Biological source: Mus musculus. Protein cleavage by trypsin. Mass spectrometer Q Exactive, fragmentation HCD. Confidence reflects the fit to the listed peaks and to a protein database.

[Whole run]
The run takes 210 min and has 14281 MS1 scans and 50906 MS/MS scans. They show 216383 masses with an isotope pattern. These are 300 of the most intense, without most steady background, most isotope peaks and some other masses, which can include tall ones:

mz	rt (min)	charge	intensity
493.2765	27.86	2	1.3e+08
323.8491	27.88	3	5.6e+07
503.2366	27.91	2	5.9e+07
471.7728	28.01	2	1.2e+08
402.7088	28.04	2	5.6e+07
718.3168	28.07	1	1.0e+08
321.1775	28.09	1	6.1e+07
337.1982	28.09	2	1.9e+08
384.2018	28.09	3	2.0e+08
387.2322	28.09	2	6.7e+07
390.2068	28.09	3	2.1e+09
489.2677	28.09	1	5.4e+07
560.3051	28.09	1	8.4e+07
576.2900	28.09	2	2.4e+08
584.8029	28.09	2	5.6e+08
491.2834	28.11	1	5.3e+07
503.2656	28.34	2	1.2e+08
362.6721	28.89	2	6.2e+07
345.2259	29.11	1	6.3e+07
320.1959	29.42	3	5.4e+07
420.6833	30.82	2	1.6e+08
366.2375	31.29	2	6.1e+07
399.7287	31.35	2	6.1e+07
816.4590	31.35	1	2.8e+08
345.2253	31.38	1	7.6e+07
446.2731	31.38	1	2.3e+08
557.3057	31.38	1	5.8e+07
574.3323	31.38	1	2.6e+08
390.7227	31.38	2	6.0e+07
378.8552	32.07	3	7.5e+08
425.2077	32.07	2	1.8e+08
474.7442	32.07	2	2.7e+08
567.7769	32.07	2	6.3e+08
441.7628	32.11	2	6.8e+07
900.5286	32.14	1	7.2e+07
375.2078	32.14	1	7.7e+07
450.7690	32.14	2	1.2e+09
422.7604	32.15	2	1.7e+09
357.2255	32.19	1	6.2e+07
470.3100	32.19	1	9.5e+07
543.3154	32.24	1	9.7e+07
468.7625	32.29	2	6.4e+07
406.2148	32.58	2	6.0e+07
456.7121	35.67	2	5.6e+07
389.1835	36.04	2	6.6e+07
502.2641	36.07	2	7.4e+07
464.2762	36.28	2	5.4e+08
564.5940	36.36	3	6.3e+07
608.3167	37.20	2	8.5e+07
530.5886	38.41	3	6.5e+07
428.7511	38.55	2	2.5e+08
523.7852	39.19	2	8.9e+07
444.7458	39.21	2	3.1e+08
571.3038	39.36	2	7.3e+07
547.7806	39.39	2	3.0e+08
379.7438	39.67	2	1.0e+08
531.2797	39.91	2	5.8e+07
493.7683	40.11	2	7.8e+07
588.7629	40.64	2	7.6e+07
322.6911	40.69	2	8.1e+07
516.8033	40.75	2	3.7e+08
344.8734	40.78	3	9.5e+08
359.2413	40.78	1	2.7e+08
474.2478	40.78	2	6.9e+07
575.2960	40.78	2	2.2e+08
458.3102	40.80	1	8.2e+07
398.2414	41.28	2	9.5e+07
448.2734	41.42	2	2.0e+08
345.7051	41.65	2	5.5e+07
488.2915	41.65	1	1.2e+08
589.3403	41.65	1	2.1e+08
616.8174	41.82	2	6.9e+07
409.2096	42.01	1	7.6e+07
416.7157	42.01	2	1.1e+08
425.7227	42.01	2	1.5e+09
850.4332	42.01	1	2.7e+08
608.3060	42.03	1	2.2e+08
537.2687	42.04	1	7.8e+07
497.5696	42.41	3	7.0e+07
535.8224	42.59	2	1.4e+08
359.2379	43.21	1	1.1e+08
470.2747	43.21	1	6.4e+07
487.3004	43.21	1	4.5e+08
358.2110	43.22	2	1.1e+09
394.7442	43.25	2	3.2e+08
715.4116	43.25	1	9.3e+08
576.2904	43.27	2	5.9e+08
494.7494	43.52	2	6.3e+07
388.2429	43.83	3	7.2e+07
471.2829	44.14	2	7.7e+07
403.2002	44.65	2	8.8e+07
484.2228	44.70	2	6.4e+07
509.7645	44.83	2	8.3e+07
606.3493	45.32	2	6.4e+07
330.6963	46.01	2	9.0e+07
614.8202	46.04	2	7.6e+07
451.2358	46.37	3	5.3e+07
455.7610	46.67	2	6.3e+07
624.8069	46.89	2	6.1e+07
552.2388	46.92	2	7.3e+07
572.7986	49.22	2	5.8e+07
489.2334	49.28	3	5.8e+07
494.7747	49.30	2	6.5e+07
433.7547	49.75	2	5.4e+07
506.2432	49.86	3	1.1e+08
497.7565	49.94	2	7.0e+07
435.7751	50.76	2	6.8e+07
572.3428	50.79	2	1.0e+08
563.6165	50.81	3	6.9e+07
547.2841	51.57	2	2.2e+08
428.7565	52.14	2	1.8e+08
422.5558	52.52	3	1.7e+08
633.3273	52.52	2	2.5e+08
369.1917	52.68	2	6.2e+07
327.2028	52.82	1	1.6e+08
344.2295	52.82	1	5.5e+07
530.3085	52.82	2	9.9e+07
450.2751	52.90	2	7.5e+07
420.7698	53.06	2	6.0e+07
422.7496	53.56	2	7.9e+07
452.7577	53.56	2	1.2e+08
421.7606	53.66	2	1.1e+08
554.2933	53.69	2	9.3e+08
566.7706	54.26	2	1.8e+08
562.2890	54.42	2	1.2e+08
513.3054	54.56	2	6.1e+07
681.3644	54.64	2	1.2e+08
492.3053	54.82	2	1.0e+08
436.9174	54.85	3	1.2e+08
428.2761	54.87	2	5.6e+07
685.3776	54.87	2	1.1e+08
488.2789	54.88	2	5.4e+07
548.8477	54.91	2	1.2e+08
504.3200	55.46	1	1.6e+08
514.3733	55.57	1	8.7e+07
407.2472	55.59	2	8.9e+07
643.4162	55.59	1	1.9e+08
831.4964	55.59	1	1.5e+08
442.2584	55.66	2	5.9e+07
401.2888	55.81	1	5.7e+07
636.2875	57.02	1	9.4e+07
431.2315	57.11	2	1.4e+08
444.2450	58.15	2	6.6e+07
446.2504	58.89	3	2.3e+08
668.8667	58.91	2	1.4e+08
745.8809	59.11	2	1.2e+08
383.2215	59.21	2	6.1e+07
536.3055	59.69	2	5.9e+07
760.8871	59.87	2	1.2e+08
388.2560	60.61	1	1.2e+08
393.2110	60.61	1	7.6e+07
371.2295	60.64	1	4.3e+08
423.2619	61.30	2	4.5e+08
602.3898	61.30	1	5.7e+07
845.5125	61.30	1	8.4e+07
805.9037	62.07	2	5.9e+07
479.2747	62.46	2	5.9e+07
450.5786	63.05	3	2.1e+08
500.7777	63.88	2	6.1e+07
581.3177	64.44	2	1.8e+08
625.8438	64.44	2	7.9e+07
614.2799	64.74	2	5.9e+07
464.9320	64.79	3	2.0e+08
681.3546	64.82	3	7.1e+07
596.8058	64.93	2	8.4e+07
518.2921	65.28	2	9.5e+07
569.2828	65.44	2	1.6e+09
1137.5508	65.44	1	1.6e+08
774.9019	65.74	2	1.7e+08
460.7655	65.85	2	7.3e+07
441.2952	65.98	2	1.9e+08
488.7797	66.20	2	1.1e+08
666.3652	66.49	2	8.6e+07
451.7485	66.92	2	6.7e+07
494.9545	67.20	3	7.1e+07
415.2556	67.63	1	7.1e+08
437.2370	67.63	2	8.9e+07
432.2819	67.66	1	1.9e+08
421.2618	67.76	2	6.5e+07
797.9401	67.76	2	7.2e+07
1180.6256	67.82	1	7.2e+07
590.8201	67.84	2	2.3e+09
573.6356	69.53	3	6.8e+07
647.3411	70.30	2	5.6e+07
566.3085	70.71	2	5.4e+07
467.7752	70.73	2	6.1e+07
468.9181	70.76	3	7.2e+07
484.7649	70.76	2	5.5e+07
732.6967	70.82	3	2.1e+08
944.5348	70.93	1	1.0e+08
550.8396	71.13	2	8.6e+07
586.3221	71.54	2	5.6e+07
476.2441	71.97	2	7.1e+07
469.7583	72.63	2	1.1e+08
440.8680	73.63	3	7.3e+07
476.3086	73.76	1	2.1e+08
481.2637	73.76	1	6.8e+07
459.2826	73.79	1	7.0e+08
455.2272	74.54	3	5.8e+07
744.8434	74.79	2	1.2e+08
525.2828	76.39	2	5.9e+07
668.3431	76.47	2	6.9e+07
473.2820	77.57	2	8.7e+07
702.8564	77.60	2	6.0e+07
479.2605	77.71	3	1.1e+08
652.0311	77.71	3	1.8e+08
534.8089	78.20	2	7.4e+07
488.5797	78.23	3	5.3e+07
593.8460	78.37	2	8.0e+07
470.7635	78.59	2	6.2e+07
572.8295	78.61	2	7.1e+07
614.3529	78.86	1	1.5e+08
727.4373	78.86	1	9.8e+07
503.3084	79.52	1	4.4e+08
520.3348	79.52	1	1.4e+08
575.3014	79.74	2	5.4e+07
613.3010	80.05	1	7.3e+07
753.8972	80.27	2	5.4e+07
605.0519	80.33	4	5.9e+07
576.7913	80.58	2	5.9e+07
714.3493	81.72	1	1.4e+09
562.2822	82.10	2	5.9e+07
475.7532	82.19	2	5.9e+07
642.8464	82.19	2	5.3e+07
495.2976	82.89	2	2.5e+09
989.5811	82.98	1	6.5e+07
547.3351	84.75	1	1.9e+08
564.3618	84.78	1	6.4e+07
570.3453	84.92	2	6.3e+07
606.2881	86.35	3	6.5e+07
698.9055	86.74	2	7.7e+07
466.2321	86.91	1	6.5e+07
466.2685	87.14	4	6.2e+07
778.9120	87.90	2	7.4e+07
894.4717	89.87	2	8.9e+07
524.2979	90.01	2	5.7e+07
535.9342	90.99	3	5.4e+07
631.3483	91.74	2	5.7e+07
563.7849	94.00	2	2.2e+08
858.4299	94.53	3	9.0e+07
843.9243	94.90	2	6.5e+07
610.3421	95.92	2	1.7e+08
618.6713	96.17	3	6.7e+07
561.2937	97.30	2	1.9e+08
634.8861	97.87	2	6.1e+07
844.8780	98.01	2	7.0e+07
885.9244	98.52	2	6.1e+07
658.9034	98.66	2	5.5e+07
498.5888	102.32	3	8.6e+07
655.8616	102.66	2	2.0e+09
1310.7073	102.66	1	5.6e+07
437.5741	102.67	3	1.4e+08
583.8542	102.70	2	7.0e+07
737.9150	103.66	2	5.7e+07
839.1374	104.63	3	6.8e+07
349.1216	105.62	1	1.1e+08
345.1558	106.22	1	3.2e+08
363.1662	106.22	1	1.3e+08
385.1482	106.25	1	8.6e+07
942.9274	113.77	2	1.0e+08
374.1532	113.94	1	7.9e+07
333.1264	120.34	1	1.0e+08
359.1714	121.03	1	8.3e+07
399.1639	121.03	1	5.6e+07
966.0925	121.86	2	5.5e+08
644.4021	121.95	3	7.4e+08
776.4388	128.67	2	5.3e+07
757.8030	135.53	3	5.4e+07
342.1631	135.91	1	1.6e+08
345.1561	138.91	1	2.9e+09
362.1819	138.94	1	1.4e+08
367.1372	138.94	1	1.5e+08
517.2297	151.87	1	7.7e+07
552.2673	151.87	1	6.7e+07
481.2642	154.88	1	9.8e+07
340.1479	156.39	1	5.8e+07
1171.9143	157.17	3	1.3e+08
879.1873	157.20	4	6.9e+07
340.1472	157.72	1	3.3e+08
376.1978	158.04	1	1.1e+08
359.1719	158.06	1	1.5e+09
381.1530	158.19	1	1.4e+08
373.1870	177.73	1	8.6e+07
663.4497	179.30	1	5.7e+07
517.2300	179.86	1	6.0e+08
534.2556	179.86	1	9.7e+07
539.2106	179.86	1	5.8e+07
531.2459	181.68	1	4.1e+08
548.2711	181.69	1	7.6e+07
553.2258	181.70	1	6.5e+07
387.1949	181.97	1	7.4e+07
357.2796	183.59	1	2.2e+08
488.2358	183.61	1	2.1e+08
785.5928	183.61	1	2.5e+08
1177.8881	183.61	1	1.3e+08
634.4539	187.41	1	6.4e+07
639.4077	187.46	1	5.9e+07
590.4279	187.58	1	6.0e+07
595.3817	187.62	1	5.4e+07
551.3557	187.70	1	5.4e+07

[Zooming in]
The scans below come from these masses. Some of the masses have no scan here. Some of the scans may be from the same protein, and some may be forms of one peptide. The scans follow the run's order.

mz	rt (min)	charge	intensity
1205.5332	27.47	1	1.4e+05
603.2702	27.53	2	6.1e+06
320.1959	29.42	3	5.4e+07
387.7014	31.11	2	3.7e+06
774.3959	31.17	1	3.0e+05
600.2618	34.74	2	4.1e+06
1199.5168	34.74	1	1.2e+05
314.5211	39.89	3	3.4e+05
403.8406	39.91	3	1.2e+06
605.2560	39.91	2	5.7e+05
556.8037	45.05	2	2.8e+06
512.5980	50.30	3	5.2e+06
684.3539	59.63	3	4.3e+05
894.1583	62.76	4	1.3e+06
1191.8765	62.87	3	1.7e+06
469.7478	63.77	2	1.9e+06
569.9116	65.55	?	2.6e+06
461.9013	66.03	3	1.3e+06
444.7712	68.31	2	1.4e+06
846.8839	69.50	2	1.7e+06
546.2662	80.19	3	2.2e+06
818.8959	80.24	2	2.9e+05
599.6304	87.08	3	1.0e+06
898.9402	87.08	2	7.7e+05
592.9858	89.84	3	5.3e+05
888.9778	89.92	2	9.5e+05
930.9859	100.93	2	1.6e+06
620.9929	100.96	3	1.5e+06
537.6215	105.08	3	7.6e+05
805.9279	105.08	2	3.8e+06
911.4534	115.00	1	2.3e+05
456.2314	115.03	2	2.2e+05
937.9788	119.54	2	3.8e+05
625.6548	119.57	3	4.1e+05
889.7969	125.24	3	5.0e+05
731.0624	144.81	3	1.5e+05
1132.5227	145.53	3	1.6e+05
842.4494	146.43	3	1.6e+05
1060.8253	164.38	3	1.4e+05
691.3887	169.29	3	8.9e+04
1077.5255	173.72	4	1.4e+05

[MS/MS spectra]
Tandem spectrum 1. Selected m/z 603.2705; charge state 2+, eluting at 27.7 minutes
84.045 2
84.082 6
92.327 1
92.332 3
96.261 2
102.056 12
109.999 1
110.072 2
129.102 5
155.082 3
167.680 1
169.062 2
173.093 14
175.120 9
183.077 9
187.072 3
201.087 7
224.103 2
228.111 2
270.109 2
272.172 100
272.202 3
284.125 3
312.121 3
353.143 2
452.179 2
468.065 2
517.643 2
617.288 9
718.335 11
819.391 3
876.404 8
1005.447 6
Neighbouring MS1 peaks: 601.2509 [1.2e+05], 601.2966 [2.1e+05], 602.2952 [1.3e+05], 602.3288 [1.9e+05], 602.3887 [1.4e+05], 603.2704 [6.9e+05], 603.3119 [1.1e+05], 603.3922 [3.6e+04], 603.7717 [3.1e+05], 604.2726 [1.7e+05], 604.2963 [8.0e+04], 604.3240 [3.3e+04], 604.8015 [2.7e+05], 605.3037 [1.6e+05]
Putative IDs: {"EAEGTTTEDPR": "99%"}
Labelled peaks: 272.172 y2, 173.093 a2, 102.056 a1, 718.335 y6, 183.077 b2-H2O, 175.120 y1, 617.288 y5, 876.404 y8, 201.087 b2, 1005.447 y9, 187.072 int EG, 312.121 b3-H2O, 819.391 y7, 169.062 int EG-H2O, 84.045 immonium E-H2O

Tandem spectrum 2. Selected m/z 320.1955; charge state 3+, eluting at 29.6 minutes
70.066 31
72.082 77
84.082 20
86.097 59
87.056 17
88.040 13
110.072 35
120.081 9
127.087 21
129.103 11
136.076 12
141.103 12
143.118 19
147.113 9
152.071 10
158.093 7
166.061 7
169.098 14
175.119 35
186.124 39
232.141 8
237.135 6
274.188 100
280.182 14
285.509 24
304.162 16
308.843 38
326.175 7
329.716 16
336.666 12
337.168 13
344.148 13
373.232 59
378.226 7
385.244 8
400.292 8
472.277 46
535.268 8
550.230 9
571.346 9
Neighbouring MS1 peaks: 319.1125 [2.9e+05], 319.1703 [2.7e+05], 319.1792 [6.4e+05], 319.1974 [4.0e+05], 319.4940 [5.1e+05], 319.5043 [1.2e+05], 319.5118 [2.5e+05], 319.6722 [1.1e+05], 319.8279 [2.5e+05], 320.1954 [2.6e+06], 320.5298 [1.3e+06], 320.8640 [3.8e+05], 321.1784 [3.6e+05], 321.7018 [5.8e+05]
Putative IDs: unassigned

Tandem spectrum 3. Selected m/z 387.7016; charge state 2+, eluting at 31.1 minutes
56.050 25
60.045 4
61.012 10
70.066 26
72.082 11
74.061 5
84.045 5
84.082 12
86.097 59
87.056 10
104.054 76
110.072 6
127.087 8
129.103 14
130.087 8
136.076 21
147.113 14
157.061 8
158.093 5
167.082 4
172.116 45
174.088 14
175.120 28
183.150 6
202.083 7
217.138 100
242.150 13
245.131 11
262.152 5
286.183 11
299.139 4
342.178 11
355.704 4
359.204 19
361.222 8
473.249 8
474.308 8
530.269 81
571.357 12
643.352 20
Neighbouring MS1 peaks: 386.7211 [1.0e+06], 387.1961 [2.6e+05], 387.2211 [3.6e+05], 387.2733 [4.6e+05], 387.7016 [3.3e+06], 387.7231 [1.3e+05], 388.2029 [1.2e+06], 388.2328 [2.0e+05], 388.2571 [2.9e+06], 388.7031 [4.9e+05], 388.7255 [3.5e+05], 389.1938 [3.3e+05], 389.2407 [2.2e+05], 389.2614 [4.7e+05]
Putative IDs: {"MLGNPSR": "99%"}
Labelled peaks: 217.138 a2, 530.269 y5, 104.054 immonium M, 86.097 immonium L/I, 175.120 y1, 70.066 immonium P, 643.352 y6, 359.204 y3, 342.178 y3-NH3, 245.131 b2, 87.056 immonium N, 473.249 y4, 262.152 y2, 158.093 y1-NH3, 60.045 immonium S

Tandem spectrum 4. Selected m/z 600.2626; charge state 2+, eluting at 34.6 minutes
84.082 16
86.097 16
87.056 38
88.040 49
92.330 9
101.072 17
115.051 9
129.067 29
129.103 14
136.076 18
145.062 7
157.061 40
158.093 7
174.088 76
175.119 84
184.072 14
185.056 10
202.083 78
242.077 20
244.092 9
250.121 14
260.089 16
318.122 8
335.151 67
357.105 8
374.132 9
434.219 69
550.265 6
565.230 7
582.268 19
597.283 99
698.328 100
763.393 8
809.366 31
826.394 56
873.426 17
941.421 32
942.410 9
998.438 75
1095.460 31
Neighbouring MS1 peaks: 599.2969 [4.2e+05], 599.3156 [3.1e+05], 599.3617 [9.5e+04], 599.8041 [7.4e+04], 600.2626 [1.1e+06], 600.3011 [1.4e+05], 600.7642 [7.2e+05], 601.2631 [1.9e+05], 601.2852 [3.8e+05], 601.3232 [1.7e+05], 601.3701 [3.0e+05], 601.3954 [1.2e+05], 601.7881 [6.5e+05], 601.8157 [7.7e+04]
Putative IDs: {"NSGDQTYVC[Carbamidomethyl]R": "99%"}
Labelled peaks: 698.328 y5, 597.283 y4, 175.119 y1, 202.083 b2, 174.088 a2, 998.438 y8, 434.219 y3, 335.151 y2, 826.394 y6, 88.040 immonium D, 87.056 a1, 941.421 y7, 809.366 y6-NH3, 242.077 b3-NH3, 136.076 immonium Y, 101.072 immonium Q, 260.089 int SGD, 184.072 b2-H2O, 185.056 b2-NH3, 374.132 b4, 244.092 int DQ, 318.122 y2-NH3, 357.105 b4-NH3, 158.093 y1-NH3, 145.062 int SG

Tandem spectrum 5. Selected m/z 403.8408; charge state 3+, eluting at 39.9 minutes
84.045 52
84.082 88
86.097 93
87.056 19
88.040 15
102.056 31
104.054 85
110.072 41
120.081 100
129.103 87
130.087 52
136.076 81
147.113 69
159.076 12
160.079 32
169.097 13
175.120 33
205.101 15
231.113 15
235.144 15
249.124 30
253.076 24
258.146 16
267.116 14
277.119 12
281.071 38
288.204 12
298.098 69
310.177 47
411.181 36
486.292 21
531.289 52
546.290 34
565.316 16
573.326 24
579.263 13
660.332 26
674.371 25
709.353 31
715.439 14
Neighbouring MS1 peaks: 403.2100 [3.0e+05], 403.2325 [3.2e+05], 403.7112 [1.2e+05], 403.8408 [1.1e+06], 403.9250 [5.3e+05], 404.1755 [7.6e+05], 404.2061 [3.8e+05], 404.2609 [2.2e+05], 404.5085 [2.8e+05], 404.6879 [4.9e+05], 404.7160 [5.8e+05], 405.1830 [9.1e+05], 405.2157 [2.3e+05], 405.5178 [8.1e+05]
Putative IDs: {"C[Carbamidomethyl]HLEDNMYK": "98%"}
Labelled peaks: 86.097 immonium L/I, 84.082 immonium K-NH3, 129.103 y1-H2O, 104.054 immonium M, 136.076 immonium Y, 147.113 y1, 298.098 b2, 84.045 immonium E-H2O, 130.087 y1-NH3, 310.177 y2, 110.072 immonium H, 411.181 b3, 102.056 immonium E, 87.056 immonium N, 88.040 immonium D, 267.116 y6³⁺

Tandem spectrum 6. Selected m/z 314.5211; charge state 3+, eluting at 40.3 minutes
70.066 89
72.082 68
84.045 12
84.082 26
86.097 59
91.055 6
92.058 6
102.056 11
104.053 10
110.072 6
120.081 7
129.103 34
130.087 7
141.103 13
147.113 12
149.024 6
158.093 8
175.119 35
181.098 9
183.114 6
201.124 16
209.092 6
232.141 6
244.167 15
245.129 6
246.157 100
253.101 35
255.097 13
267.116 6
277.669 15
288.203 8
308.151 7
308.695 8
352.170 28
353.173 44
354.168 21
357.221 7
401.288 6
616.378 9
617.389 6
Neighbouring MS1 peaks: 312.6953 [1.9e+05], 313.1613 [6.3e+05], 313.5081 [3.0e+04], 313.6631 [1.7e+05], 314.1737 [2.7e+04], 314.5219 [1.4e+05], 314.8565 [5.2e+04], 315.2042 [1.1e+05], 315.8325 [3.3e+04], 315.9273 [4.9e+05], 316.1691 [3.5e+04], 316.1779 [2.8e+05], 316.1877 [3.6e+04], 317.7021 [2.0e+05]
Putative IDs: {"VEPPFKPK": "95%"}
Labelled peaks: 70.066 immonium P, 72.082 immonium V, 129.103 y1-H2O, 84.082 immonium K-NH3, 201.124 a2, 244.167 y2, 147.113 y1, 84.045 immonium E-H2O, 102.056 immonium E, 616.378 y5, 308.695 y5²⁺, 130.087 y1-NH3, 357.221 y6²⁺, 120.081 immonium F

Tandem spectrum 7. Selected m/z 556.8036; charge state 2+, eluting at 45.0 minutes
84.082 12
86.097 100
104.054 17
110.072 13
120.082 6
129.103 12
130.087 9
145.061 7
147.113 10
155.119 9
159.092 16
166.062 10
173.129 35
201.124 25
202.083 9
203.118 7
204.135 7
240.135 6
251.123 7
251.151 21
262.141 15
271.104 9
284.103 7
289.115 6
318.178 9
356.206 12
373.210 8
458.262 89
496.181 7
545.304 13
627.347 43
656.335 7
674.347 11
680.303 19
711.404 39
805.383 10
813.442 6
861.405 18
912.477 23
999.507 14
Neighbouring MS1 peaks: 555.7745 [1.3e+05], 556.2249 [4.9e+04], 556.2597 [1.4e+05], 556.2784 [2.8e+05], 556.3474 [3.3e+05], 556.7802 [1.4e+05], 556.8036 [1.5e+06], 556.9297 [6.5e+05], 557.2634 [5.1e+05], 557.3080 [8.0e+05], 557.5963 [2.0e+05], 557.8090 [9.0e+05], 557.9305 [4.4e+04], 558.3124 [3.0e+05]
Putative IDs: {"LSGGSPGVPVDK": "99%"}
Labelled peaks: 86.097 immonium L/I, 458.262 y4, 711.404 y7, 173.129 a2, 201.124 b2, 912.477 y10, 262.141 y2, 999.507 y11, 356.206 y7²⁺, 84.082 immonium K-NH3, 129.103 y1-H2O, 147.113 y1, 202.083 int SGG, 130.087 y1-NH3, 145.061 int SG, 240.135 b3-H2O, 289.115 int SGGS
Probably mixed in: AIHDENPSMEGGINGK [z=3] - 204.135 y2, 318.178 y3, 545.304 y6, 674.347 y7, 680.303 b6, 805.383 y8

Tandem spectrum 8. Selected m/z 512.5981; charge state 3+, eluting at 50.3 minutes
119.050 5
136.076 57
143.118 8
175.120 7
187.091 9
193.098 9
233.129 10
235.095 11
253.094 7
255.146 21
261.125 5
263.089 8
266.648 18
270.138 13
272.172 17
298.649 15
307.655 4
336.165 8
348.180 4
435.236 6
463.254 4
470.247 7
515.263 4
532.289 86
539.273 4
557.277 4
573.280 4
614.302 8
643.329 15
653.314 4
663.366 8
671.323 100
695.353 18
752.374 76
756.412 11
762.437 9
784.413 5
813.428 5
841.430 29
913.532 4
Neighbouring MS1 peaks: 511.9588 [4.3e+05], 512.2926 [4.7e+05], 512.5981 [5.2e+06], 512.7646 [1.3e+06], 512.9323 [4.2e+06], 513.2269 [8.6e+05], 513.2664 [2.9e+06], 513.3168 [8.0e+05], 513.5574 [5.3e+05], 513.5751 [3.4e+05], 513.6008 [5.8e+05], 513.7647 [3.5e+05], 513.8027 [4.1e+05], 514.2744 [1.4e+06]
Putative IDs: {"FYVFGVATTMMIR": "60%", "anything else": "40%"}
Labelled peaks: 752.374 y6, 136.076 immonium Y, 695.353 b6-H2O, 756.412 a7, 614.302 b5, 175.120 y1, 784.413 b7, 557.277 b4, 539.273 b4-H2O

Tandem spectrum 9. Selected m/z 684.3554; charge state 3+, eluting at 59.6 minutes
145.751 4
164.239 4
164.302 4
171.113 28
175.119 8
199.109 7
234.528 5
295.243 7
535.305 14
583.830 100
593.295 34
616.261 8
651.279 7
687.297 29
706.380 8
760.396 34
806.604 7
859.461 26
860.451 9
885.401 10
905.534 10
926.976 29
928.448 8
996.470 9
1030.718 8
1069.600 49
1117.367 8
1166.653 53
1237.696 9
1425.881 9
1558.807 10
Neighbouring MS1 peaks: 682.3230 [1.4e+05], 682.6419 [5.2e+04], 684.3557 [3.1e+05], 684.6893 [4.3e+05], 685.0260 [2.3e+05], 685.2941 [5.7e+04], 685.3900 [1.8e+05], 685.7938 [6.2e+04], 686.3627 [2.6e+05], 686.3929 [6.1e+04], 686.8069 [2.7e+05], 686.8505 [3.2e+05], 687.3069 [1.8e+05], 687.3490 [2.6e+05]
Putative IDs: {"PTPGSASSEAPPLVNEDVKR": "90%"}
Labelled peaks: 583.830 y10²⁺, 1166.653 y10, 1069.600 y9, 760.396 y6, 926.976 y18²⁺, 171.113 a2, 859.461 y7, 535.305 y9²⁺, 885.401 b10, 1237.696 y11, 175.119 y1, 199.109 b2

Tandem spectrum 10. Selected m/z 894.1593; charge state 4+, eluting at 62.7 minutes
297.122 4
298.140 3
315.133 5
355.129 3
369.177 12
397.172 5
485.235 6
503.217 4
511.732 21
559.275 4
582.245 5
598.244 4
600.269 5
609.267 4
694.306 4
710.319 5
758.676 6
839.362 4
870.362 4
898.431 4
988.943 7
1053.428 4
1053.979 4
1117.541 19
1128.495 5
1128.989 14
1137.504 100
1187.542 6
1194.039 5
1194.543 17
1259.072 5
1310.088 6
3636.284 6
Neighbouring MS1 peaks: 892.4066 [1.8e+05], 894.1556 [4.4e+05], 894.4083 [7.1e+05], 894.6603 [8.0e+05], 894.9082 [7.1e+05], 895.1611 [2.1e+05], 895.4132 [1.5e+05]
Putative IDs: {"QADVADQQTTELPAENGETENQSPASEEEKEAK": "60%", "anything else": "40%"}
Labelled peaks: 1137.504 y21²⁺, 1117.541 y10, 1128.989 y21-NH3²⁺, 988.943 y18²⁺, 758.676 y21³⁺, 485.235 b5, 1187.542 y11-NH3, 397.172 b4-NH3, 600.269 b6, 315.133 b3, 1194.039 y22²⁺, 710.319 b7-H2O, 582.245 b6-H2O, 1128.495 y21-H2O²⁺, 297.122 b3-H2O, 559.275 y10²⁺, 839.362 b8-NH3, 298.140 int PAE

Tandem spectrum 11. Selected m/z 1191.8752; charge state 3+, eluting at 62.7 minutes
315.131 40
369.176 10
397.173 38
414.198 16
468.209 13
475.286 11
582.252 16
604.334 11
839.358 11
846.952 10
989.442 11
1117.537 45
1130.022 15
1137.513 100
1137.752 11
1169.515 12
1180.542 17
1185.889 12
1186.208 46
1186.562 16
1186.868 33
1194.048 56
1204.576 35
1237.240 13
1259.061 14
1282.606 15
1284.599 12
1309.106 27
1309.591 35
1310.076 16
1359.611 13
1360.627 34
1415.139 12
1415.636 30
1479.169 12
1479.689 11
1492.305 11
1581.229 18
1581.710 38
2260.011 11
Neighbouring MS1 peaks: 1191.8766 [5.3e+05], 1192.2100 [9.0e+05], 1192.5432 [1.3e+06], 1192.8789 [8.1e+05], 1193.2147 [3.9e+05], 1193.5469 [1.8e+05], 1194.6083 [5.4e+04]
Putative IDs: {"QADVADQQTTELPAENGETENQSPASEEEKEAK": "90%"}
Labelled peaks: 1137.513 y21²⁺, 1194.048 y22²⁺, 1186.208 p-NH3³⁺, 1117.537 y10, 315.131 b3, 397.173 b4-NH3, 1204.576 y11, 1415.636 y26-NH3²⁺+i, 1309.106 y24²⁺, 1186.562 y11-H2O, 582.252 b6-H2O, 414.198 b4, 1282.606 b12-H2O, 1359.611 y25²⁺, 468.209 b5-NH3, 1185.889 p-H2O³⁺, 1169.515 b11-H2O, 1479.169 y27-NH3²⁺, 1415.139 y26-NH3²⁺, 604.334 y5, 475.286 y4, 839.358 b8-NH3

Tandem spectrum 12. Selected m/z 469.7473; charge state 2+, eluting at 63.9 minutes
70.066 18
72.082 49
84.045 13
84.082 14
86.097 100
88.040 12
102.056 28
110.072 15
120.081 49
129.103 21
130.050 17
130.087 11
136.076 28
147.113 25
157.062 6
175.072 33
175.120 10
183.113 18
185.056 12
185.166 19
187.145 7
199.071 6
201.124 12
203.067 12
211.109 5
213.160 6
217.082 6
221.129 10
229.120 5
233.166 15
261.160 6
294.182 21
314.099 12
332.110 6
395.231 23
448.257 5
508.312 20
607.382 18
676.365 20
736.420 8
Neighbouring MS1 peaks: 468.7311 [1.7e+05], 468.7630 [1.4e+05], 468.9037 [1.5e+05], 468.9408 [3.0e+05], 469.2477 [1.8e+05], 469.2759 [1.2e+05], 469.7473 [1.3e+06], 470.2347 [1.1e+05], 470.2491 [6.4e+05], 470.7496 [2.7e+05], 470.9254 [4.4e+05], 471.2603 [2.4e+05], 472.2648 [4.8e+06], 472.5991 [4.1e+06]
Putative IDs: {"DSEVITFK": "99%"}
Labelled peaks: 86.097 immonium L/I, 120.081 immonium F, 72.082 immonium V, 175.072 a2, 102.056 immonium E, 147.113 y1, 395.231 y3, 129.103 y1-H2O, 294.182 y2, 508.312 y4, 185.166 int VI-CO, 607.382 y5, 84.082 immonium K-NH3, 84.045 immonium E-H2O, 203.067 b2, 201.124 int EV-CO, 314.099 b3-H2O, 88.040 a1, 185.056 b2-H2O, 130.087 y1-NH3, 736.420 y6, 199.071 int SE-H2O, 213.160 int VI, 332.110 b3, 217.082 int SE, 211.109 int EV-H2O, 229.120 int EV

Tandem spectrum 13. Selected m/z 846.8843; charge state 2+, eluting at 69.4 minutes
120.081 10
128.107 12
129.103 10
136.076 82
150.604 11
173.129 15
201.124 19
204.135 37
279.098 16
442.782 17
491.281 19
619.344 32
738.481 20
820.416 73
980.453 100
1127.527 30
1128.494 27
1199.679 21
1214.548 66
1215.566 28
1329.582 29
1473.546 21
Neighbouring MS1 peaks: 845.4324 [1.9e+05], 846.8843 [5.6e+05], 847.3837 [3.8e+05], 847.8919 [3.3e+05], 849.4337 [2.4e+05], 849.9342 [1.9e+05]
Putative IDs: {"VTYDSFC[Carbamidomethyl]SNGASSIGK": "99%"}
Labelled peaks: 980.453 y10, 136.076 immonium Y, 820.416 y9, 1214.548 y12, 204.135 y2, 619.344 y7, 1127.527 y11, 1329.582 y13, 201.124 b2, 491.281 y5, 279.098 int YD, 173.129 a2, 120.081 immonium F, 129.103 y1-H2O

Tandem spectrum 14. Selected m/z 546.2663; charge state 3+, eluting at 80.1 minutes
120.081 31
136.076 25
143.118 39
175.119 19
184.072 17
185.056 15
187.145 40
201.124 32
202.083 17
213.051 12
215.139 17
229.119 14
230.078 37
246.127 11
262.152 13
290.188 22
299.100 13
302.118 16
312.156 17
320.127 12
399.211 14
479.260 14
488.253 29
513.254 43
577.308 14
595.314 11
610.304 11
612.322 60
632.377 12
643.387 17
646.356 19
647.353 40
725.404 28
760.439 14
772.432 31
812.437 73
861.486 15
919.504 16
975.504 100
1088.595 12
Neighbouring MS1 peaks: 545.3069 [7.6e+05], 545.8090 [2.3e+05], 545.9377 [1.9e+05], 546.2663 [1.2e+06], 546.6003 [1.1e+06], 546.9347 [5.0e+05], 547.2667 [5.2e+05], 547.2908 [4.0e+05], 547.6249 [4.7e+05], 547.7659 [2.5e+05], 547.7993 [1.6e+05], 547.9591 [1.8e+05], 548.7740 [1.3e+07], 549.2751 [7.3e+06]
Putative IDs: {"NDSMTIYSIVNHSR": "99%"}
Labelled peaks: 975.504 y8, 812.437 y7, 612.322 y5, 513.254 y4, 187.145 int TI-CO, 230.078 b2, 201.124 int SI, 488.253 y8²⁺, 725.404 y6, 136.076 immonium Y, 175.119 y1, 215.139 int TI, 202.083 a2, 302.118 int SMT-H2O, 399.211 y3, 262.152 y2, 299.100 b3-H2O, 1088.595 y9, 213.051 b2-NH3, 320.127 int SMT, 595.314 y10²⁺

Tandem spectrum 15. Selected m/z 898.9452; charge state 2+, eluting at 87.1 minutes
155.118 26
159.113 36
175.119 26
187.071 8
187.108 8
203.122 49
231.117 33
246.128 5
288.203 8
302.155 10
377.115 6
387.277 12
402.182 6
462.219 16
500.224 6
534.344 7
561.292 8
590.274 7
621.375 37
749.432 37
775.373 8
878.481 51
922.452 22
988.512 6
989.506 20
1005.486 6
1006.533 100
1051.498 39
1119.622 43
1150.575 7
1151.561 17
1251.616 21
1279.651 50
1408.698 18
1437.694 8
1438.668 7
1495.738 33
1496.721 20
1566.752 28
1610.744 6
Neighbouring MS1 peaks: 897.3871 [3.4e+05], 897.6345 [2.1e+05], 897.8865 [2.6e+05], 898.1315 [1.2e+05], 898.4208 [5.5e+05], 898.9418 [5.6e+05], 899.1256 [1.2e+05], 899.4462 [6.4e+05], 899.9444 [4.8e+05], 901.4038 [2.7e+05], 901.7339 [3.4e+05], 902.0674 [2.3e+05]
Putative IDs: {"VMASEC[Carbamidomethyl]IQEQSFVIR": "99%"}
Labelled peaks: 1006.533 y8, 878.481 y7, 1279.651 y10, 203.122 a2, 1119.622 y9, 749.432 y6, 621.375 y5, 1495.738 y12, 231.117 b2, 1566.752 y13, 175.119 y1, 989.506 y8-NH3, 1408.698 y11, 387.277 y3, 302.155 b3, 775.373 y13-NH3²⁺, 288.203 y2, 534.344 y4, 377.115 int SEC[Carbamidomethyl], 988.512 y8-H2O, 500.224 b5-H2O, 402.182 int C[Carbamidomethyl]IQ
Probably mixed in: SVGDGETVEFDVVEGEK [z=2] - 187.108 b2, 462.219 y4, 561.292 y5, 922.452 y8, 1051.498 y9, 1150.575 y10, 1251.616 y11

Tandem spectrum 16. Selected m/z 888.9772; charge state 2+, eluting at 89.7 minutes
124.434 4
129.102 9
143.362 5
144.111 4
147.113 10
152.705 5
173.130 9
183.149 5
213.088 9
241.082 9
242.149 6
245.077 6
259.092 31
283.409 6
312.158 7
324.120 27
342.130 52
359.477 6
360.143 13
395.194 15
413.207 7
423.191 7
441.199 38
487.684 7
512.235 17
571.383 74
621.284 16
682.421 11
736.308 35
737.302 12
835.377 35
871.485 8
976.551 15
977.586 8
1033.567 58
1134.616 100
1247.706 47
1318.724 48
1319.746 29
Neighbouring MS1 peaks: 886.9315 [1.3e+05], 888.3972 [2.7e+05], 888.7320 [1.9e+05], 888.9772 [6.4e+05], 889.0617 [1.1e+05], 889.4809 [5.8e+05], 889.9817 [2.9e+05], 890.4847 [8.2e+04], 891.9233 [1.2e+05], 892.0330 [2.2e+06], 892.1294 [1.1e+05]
Putative IDs: {"EETVALTGYNQPITLK": "99%"}
Labelled peaks: 1134.616 y10, 571.383 y5, 1033.567 y9, 342.130 b3-H2O, 1318.724 y12, 1247.706 y11, 441.199 b4-H2O, 259.092 b2, 512.235 b5-H2O, 976.551 y8, 360.143 b3, 682.421 y6-NH3, 147.113 y1, 241.082 b2-H2O, 129.102 y1-H2O

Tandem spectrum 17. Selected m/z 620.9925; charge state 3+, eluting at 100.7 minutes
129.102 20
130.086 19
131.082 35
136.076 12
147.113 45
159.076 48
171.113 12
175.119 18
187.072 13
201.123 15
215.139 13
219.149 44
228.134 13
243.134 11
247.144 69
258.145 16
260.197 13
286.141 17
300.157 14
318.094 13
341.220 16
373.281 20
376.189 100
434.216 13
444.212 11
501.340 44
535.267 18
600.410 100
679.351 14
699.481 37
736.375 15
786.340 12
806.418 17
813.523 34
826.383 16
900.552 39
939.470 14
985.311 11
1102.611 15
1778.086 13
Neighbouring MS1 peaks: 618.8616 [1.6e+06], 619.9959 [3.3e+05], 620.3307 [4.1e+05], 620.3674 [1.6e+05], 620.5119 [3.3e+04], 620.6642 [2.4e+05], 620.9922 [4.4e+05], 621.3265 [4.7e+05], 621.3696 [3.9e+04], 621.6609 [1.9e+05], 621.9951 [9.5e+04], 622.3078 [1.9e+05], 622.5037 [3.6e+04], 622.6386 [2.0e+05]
Putative IDs: {"SAVGELSDDSSNVVQLIK": "99%"}
Labelled peaks: 600.410 y5, 159.076 b2, 147.113 y1, 501.340 y4, 900.552 y8, 699.481 y6, 131.082 a2, 813.523 y7, 129.102 y1-H2O, 373.281 y3, 130.086 y1-NH3, 286.141 int VGE, 341.220 int VQL, 258.145 b3, 1102.611 y10, 201.123 int LS, 300.157 int GEL, 260.197 y2, 228.134 int VQ, 215.139 int EL-CO, 318.094 int SDD, 187.072 int GE, 171.113 int AV, 243.134 int EL, 444.212 b5
Probably mixed in: GVMISHSNIIASITGMAR [z=3] - 175.119 y1, 434.216 y4, 535.267 y5, 806.418 y8, 826.383 b8, 939.470 b9

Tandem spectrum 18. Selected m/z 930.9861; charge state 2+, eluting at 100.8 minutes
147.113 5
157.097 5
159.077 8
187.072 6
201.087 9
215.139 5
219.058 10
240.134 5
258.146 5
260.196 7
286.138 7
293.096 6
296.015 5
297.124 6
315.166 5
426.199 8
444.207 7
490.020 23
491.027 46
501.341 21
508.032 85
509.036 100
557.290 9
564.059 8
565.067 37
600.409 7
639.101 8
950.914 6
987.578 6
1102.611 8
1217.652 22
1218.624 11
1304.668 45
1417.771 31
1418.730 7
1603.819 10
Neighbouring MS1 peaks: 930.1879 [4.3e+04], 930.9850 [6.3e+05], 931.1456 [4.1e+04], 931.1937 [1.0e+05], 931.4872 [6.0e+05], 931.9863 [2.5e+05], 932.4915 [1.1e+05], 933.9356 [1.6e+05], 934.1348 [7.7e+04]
The same neutral mass as scan 17, at another charge and at about the same time. The peaks in common include that scan's b2, b3, b5, y1, y2, y4, y5 and y10.
Putative IDs: {"SAVGELSDDSSNVVQLIK": "99%"}
Labelled peaks: 1304.668 y12, 1417.771 y13, 1217.652 y11, 501.341 y4, 1603.819 y15, 557.290 b6, 159.077 b2, 1102.611 y10, 426.199 b5-H2O, 260.196 y2, 444.207 b5, 600.409 y5, 286.138 int VGE, 987.578 y9, 315.166 b4, 240.134 b3-H2O, 147.113 y1, 258.146 b3

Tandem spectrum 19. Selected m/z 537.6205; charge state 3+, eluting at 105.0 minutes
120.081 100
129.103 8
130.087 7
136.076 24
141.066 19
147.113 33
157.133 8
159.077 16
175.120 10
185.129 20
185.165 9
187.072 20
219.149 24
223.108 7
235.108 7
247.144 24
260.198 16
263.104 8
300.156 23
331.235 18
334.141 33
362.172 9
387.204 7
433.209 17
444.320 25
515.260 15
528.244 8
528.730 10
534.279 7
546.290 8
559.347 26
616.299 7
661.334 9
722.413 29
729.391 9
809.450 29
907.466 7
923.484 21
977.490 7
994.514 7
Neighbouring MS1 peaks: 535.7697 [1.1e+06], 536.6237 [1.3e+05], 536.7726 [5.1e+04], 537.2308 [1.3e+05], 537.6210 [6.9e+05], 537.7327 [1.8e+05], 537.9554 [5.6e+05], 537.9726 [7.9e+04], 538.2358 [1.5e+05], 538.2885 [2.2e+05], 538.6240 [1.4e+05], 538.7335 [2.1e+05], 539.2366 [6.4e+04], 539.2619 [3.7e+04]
Putative IDs: {"ADFVLAANSYDLAIK": "99%"}
Labelled peaks: 120.081 immonium F, 334.141 b3, 147.113 y1, 809.450 y7, 722.413 y6, 559.347 y5, 444.320 y4, 247.144 int FV, 219.149 int FV-CO, 136.076 immonium Y, 300.156 int DLA, 923.484 y8, 185.129 int LA, 187.072 b2, 331.235 y3, 433.209 b4, 260.198 y2, 159.077 a2, 362.172 int DFV, 263.104 int DF, 129.103 y1-H2O, 157.133 int LA-CO, 546.290 b5, 977.490 y9-NH3, 130.087 y1-NH3, 235.108 int DF-CO, 994.514 y9

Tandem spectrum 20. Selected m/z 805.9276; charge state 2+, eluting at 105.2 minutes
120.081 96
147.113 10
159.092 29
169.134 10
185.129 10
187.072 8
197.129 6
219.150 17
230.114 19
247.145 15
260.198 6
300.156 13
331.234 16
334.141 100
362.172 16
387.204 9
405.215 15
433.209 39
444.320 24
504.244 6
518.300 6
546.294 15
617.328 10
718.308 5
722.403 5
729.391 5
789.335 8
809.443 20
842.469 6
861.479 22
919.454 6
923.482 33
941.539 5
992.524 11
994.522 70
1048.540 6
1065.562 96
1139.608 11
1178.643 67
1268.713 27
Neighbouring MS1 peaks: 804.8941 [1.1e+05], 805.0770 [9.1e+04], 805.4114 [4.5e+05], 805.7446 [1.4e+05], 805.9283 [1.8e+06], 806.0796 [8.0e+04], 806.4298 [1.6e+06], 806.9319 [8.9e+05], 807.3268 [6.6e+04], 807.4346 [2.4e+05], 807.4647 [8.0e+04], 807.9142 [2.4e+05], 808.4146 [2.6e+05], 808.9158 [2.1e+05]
Same neutral mass as scan 19, in a different charge state and at about the same time. Shared peaks include that scan's y1, y2, y3, y4, y6, y7, y8 and y9.
Putative IDs: {"ADFVLAANSYDLAIK": "99%"}
Labelled peaks: 334.141 b3, 1065.562 y10, 120.081 immonium F, 994.522 y9, 1178.643 y11, 433.209 b4, 923.482 y8, 444.320 y4, 809.443 y7, 219.150 int FV-CO, 362.172 int DFV, 331.234 y3, 405.215 a4, 247.145 int FV, 546.294 b5, 300.156 int DLA, 147.113 y1, 617.328 b6, 185.129 int LA, 187.072 b2, 1048.540 y10-NH3, 260.198 y2, 518.300 a5, 722.403 y6

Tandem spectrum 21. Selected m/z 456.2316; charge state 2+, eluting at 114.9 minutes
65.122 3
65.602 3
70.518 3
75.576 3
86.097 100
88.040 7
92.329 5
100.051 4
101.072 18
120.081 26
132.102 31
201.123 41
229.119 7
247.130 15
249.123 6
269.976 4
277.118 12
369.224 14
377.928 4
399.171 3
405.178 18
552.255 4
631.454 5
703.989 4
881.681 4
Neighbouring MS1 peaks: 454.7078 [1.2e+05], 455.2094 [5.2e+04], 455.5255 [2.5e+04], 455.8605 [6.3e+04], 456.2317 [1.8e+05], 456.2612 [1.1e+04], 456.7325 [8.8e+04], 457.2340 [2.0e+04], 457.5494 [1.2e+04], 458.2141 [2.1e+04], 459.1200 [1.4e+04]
Putative IDs: {"FEQFLDI": "99%"}
Labelled peaks: 86.097 immonium L/I, 132.102 y1, 120.081 immonium F, 405.178 b3, 101.072 immonium Q, 247.130 y2, 277.118 b2, 88.040 immonium D, 229.119 y2-H2O, 249.123 a2, 552.255 b4

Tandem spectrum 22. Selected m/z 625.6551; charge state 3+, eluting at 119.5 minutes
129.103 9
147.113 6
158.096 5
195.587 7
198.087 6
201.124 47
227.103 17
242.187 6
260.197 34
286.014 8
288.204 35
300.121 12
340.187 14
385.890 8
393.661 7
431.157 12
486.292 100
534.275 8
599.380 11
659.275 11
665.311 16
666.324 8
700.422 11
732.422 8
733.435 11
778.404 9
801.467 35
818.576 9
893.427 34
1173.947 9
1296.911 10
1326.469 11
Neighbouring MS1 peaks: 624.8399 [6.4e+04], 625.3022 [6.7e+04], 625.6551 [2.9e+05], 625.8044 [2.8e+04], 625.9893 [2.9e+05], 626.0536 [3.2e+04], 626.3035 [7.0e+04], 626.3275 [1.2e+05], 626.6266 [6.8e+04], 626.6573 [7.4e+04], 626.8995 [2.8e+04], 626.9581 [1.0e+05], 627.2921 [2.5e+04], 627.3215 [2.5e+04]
Putative IDs: {"GSAPSDMLDSLTTIPELK": "90%"}
Labelled peaks: 486.292 y4, 801.467 y7, 260.197 y2, 340.187 int IPE, 300.121 int PSD, 431.157 int PSDM, 659.275 int PSDMLD, 700.422 y6, 599.380 y5, 129.103 y1-H2O, 198.087 b3-H2O, 242.187 y2-H2O, 147.113 y1

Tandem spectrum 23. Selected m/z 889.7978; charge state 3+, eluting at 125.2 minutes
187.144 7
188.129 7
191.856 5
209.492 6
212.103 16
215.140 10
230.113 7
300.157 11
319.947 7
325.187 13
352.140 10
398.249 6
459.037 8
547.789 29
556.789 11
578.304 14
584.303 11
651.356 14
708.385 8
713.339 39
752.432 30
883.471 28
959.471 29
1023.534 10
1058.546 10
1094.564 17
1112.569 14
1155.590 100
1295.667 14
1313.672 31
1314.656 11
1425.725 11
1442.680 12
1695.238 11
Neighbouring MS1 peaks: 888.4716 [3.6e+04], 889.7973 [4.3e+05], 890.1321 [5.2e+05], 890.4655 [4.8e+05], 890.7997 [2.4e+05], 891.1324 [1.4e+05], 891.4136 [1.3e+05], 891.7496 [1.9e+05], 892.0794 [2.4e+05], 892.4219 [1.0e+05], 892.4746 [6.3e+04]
Putative IDs: {"DAIKPNLMQTLEGTPVFVHAGPFAN": "90%"}
Labelled peaks: 1155.590 y11, 713.339 y7, 1313.672 y13, 752.432 b7, 959.471 y9, 547.789 b10-H2O²⁺, 883.471 b8, 1094.564 b10-H2O, 212.103 int PN, 1112.569 b10, 1295.667 y13-H2O, 578.304 y11²⁺, 325.187 int PNL, 1442.680 y14, 300.157 b3, 556.789 b10²⁺, 215.140 int TL, 1058.546 y10, 187.144 int TL-CO, 230.113 int QT

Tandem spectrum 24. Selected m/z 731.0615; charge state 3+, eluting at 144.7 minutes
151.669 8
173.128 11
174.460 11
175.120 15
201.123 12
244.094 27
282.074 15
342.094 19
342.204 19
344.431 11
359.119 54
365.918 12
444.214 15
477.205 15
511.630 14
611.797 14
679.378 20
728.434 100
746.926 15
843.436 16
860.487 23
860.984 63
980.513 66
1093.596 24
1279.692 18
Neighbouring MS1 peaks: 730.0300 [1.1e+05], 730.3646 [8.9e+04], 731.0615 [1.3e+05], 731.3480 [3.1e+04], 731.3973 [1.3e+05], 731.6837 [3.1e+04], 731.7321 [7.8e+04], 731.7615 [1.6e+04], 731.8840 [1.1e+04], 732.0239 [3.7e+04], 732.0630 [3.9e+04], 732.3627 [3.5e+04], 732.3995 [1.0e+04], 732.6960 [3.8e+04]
Putative IDs: {"DQDILDLVSVLHDPETLLR": "90%"}
Labelled peaks: 728.434 y6, 980.513 y8, 359.119 b3, 244.094 b2, 1093.596 y9, 860.487 y15²⁺, 342.094 b3-NH3, 342.204 int DIL, 1279.692 y11, 175.120 y1

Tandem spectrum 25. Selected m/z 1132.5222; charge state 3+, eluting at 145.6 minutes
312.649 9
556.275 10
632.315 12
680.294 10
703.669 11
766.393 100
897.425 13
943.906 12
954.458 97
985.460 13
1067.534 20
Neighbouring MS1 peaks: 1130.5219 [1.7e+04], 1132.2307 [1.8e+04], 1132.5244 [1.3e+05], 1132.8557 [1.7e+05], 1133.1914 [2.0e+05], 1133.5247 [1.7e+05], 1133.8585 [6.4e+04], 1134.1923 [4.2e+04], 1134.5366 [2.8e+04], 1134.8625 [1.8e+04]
Putative IDs: {"DLPDFPSINVDPAGLDDEDDTSIGMPSLMYR": "60%", "anything else": "40%"}
Labelled peaks: 766.393 y6, 954.458 y8, 1067.534 y9, 897.425 y7

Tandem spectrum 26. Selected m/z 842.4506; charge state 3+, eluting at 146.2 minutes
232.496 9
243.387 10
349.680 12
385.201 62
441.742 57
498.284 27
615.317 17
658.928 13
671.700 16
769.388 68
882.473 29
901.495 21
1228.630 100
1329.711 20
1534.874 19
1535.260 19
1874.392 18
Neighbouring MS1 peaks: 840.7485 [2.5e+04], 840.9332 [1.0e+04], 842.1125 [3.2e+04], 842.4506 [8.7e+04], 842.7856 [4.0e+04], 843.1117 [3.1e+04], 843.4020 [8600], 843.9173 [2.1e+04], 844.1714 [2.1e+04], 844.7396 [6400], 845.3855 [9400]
Putative IDs: {"LAENNINLIFAVTKNHYM[Oxidation]LYK": "60%", "anything else": "40%"}
Labelled peaks: 769.388 b7, 882.473 b8

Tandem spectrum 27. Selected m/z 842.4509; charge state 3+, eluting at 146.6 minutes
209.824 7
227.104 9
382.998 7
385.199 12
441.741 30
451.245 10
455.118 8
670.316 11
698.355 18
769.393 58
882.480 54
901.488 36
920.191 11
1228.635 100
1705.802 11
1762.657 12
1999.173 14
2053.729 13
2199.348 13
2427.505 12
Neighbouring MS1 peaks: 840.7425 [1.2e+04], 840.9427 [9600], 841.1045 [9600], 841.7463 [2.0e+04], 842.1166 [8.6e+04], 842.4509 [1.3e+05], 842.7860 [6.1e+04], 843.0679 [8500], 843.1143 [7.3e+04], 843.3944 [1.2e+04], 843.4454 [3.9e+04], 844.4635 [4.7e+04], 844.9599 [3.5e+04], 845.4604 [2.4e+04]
Putative IDs: {"LAENNINLIFAVTKNHYM[Oxidation]LYK": "60%", "anything else": "40%"}
Labelled peaks: 769.393 b7, 882.480 b8

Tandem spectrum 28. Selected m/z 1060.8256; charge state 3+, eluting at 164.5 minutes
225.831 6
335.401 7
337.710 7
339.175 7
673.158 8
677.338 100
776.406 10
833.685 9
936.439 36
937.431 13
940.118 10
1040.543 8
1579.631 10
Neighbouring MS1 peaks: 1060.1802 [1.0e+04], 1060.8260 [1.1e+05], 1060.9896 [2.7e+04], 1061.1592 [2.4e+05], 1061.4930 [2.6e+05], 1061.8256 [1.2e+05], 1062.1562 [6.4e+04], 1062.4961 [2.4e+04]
Putative IDs: {"FGSSEIYNIVEAFDEVEDSLC[Carbamidomethyl]VPQYNR": "60%", "anything else": "40%"}
Labelled peaks: 677.338 y5, 936.439 y7, 776.406 y6, 339.175 y5²⁺

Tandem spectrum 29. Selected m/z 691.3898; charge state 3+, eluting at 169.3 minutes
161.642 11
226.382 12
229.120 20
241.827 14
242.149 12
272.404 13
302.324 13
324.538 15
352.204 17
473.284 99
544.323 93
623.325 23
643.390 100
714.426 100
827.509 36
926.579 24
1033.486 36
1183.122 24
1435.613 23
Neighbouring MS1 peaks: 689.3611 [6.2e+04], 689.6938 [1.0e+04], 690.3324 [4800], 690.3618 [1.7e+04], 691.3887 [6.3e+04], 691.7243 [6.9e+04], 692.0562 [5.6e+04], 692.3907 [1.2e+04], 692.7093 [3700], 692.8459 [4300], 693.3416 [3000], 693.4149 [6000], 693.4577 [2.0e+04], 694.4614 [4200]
Putative IDs: {"LDELQEFSAIVLAVAGLQR": "90%"}
Labelled peaks: 643.390 y6, 714.426 y7, 473.284 y4, 544.323 y5, 827.509 y8, 1033.486 b9, 926.579 y9, 229.120 b2, 242.149 int LQ

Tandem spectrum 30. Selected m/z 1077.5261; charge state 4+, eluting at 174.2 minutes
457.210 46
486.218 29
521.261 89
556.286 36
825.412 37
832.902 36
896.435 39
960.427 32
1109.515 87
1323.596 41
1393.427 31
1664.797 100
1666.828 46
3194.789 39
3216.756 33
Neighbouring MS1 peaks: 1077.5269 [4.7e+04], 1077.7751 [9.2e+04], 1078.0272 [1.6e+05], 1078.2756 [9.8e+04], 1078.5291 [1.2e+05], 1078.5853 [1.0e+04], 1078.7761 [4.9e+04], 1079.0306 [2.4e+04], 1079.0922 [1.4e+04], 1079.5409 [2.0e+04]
Putative IDs: {"VQEEPELAFTLGDC[Carbamidomethyl]DVIQALDLSVPLMDVGETAMVTADSK": "60%", "anything else": "40%"}
Labelled peaks: 1664.797 y16, 521.261 y5, 1109.515 y11, 457.210 int PLMD, 1323.596 y13, 896.435 b8, 825.412 b7, 832.902 y16²⁺, 486.218 b4

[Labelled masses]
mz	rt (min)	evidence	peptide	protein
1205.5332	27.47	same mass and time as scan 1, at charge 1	EAEGTTTEDPR	Mgarp
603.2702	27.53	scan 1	EAEGTTTEDPR	Mgarp
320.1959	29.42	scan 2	unassigned	-
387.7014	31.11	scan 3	MLGNPSR	Fkbp8
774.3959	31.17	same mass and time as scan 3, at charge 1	MLGNPSR	Fkbp8
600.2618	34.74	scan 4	NSGDQTYVC[Carbamidomethyl]R	Slamf6
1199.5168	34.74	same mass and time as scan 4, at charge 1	NSGDQTYVC[Carbamidomethyl]R	Slamf6
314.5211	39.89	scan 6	VEPPFKPK	Prkcd
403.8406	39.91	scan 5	C[Carbamidomethyl]HLEDNMYK	Itgb2
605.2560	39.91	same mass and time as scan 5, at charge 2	C[Carbamidomethyl]HLEDNMYK	Itgb2
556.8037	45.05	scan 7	LSGGSPGVPVDK	Mthfd1l
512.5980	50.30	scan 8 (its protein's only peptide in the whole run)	FYVFGVATTMMIR (uncertain)	Slc25a44, if the peptide is right (rests on one peptide)
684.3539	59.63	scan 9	PTPGSASSEAPPLVNEDVKR	Rpn1
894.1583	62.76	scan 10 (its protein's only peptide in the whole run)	QADVADQQTTELPAENGETENQSPASEEEKEAK (uncertain)	Hmgn1, if the peptide is right (rests on one peptide)
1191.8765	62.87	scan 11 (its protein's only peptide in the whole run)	QADVADQQTTELPAENGETENQSPASEEEKEAK	Hmgn1 (rests on one peptide)
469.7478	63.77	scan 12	DSEVITFK	Slamf6
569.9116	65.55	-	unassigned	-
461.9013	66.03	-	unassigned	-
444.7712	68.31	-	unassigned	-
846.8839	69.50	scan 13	VTYDSFC[Carbamidomethyl]SNGASSIGK	Itgb2
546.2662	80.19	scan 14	NDSMTIYSIVNHSR	Slamf6
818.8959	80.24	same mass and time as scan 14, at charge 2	NDSMTIYSIVNHSR	Slamf6
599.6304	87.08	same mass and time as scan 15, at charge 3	VMASEC[Carbamidomethyl]IQEQSFVIR	Itgb2
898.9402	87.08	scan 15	VMASEC[Carbamidomethyl]IQEQSFVIR	Itgb2
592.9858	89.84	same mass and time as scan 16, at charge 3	EETVALTGYNQPITLK	Slamf6
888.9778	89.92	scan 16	EETVALTGYNQPITLK	Slamf6
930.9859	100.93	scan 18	SAVGELSDDSSNVVQLIK	Itgb2
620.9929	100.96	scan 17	SAVGELSDDSSNVVQLIK	Itgb2
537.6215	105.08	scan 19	ADFVLAANSYDLAIK	Fkbp8
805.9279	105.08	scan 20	ADFVLAANSYDLAIK	Fkbp8
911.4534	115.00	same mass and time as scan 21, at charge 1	FEQFLDI	Prkcd
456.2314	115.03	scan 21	FEQFLDI	Prkcd
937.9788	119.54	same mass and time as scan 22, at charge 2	GSAPSDMLDSLTTIPELK	Fermt3
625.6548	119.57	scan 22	GSAPSDMLDSLTTIPELK	Fermt3
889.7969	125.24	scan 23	DAIKPNLMQTLEGTPVFVHAGPFAN	Mthfd1l (or a close relative)
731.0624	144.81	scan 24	DQDILDLVSVLHDPETLLR	Hmbs
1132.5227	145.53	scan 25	DLPDFPSINVDPAGLDDEDDTSIGMPSLMYR (uncertain)	Retreg3, if the peptide is right
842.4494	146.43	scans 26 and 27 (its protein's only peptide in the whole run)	LAENNINLIFAVTKNHYM[Oxidation]LYK (uncertain)	Itgb5, if the peptide is right (rests on one peptide)
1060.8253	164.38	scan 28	FGSSEIYNIVEAFDEVEDSLC[Carbamidomethyl]VPQYNR (uncertain)	Aacs, if the peptide is right
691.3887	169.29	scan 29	LDELQEFSAIVLAVAGLQR	Hmbs
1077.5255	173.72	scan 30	VQEEPELAFTLGDC[Carbamidomethyl]DVIQALDLSVPLMDVGETAMVTADSK (uncertain)	Fkbp8, if the peptide is right

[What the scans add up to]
- Scans 3, 19 and 20: 2 peptides of Peptidyl-prolyl cis-trans isomerase FKBP8 (Fkbp8, O35465). These scans cover residues 225-239 and 357-363 of its 402 residues. Scan 30 may belong here too.
- Scans 4, 12, 14 and 16: 4 peptides of SLAM family member 6 (Slamf6, Q9ET39). These scans cover residues 129-136, 202-211 and 313-342 of its 351 residues.
- Scans 5, 13, 15, 17 and 18: 4 peptides of Integrin beta-2 (Itgb2, P11835). These scans cover residues 287-295, 341-358, 381-396 and 416-430 of its 771 residues.
- Scans 6 and 21: 2 peptides of Protein kinase C delta type (Prkcd, P28867). These scans cover residues 614-621 and 668-674 of its 674 residues.
- Scans 7 and 23: 2 peptides of Monofunctional C1-tetrahydrofolate synthase, mitochondrial (Mthfd1l, Q3V3R1). These scans cover residues 299-310 and 659-683 of its 977 residues. 1 of the peptides could also come from a close relative.
- Scans 24 and 29: 2 peptides of Porphobilinogen deaminase (Hmbs, P22907). These scans cover residues 177-195 and 228-246 of its 361 residues.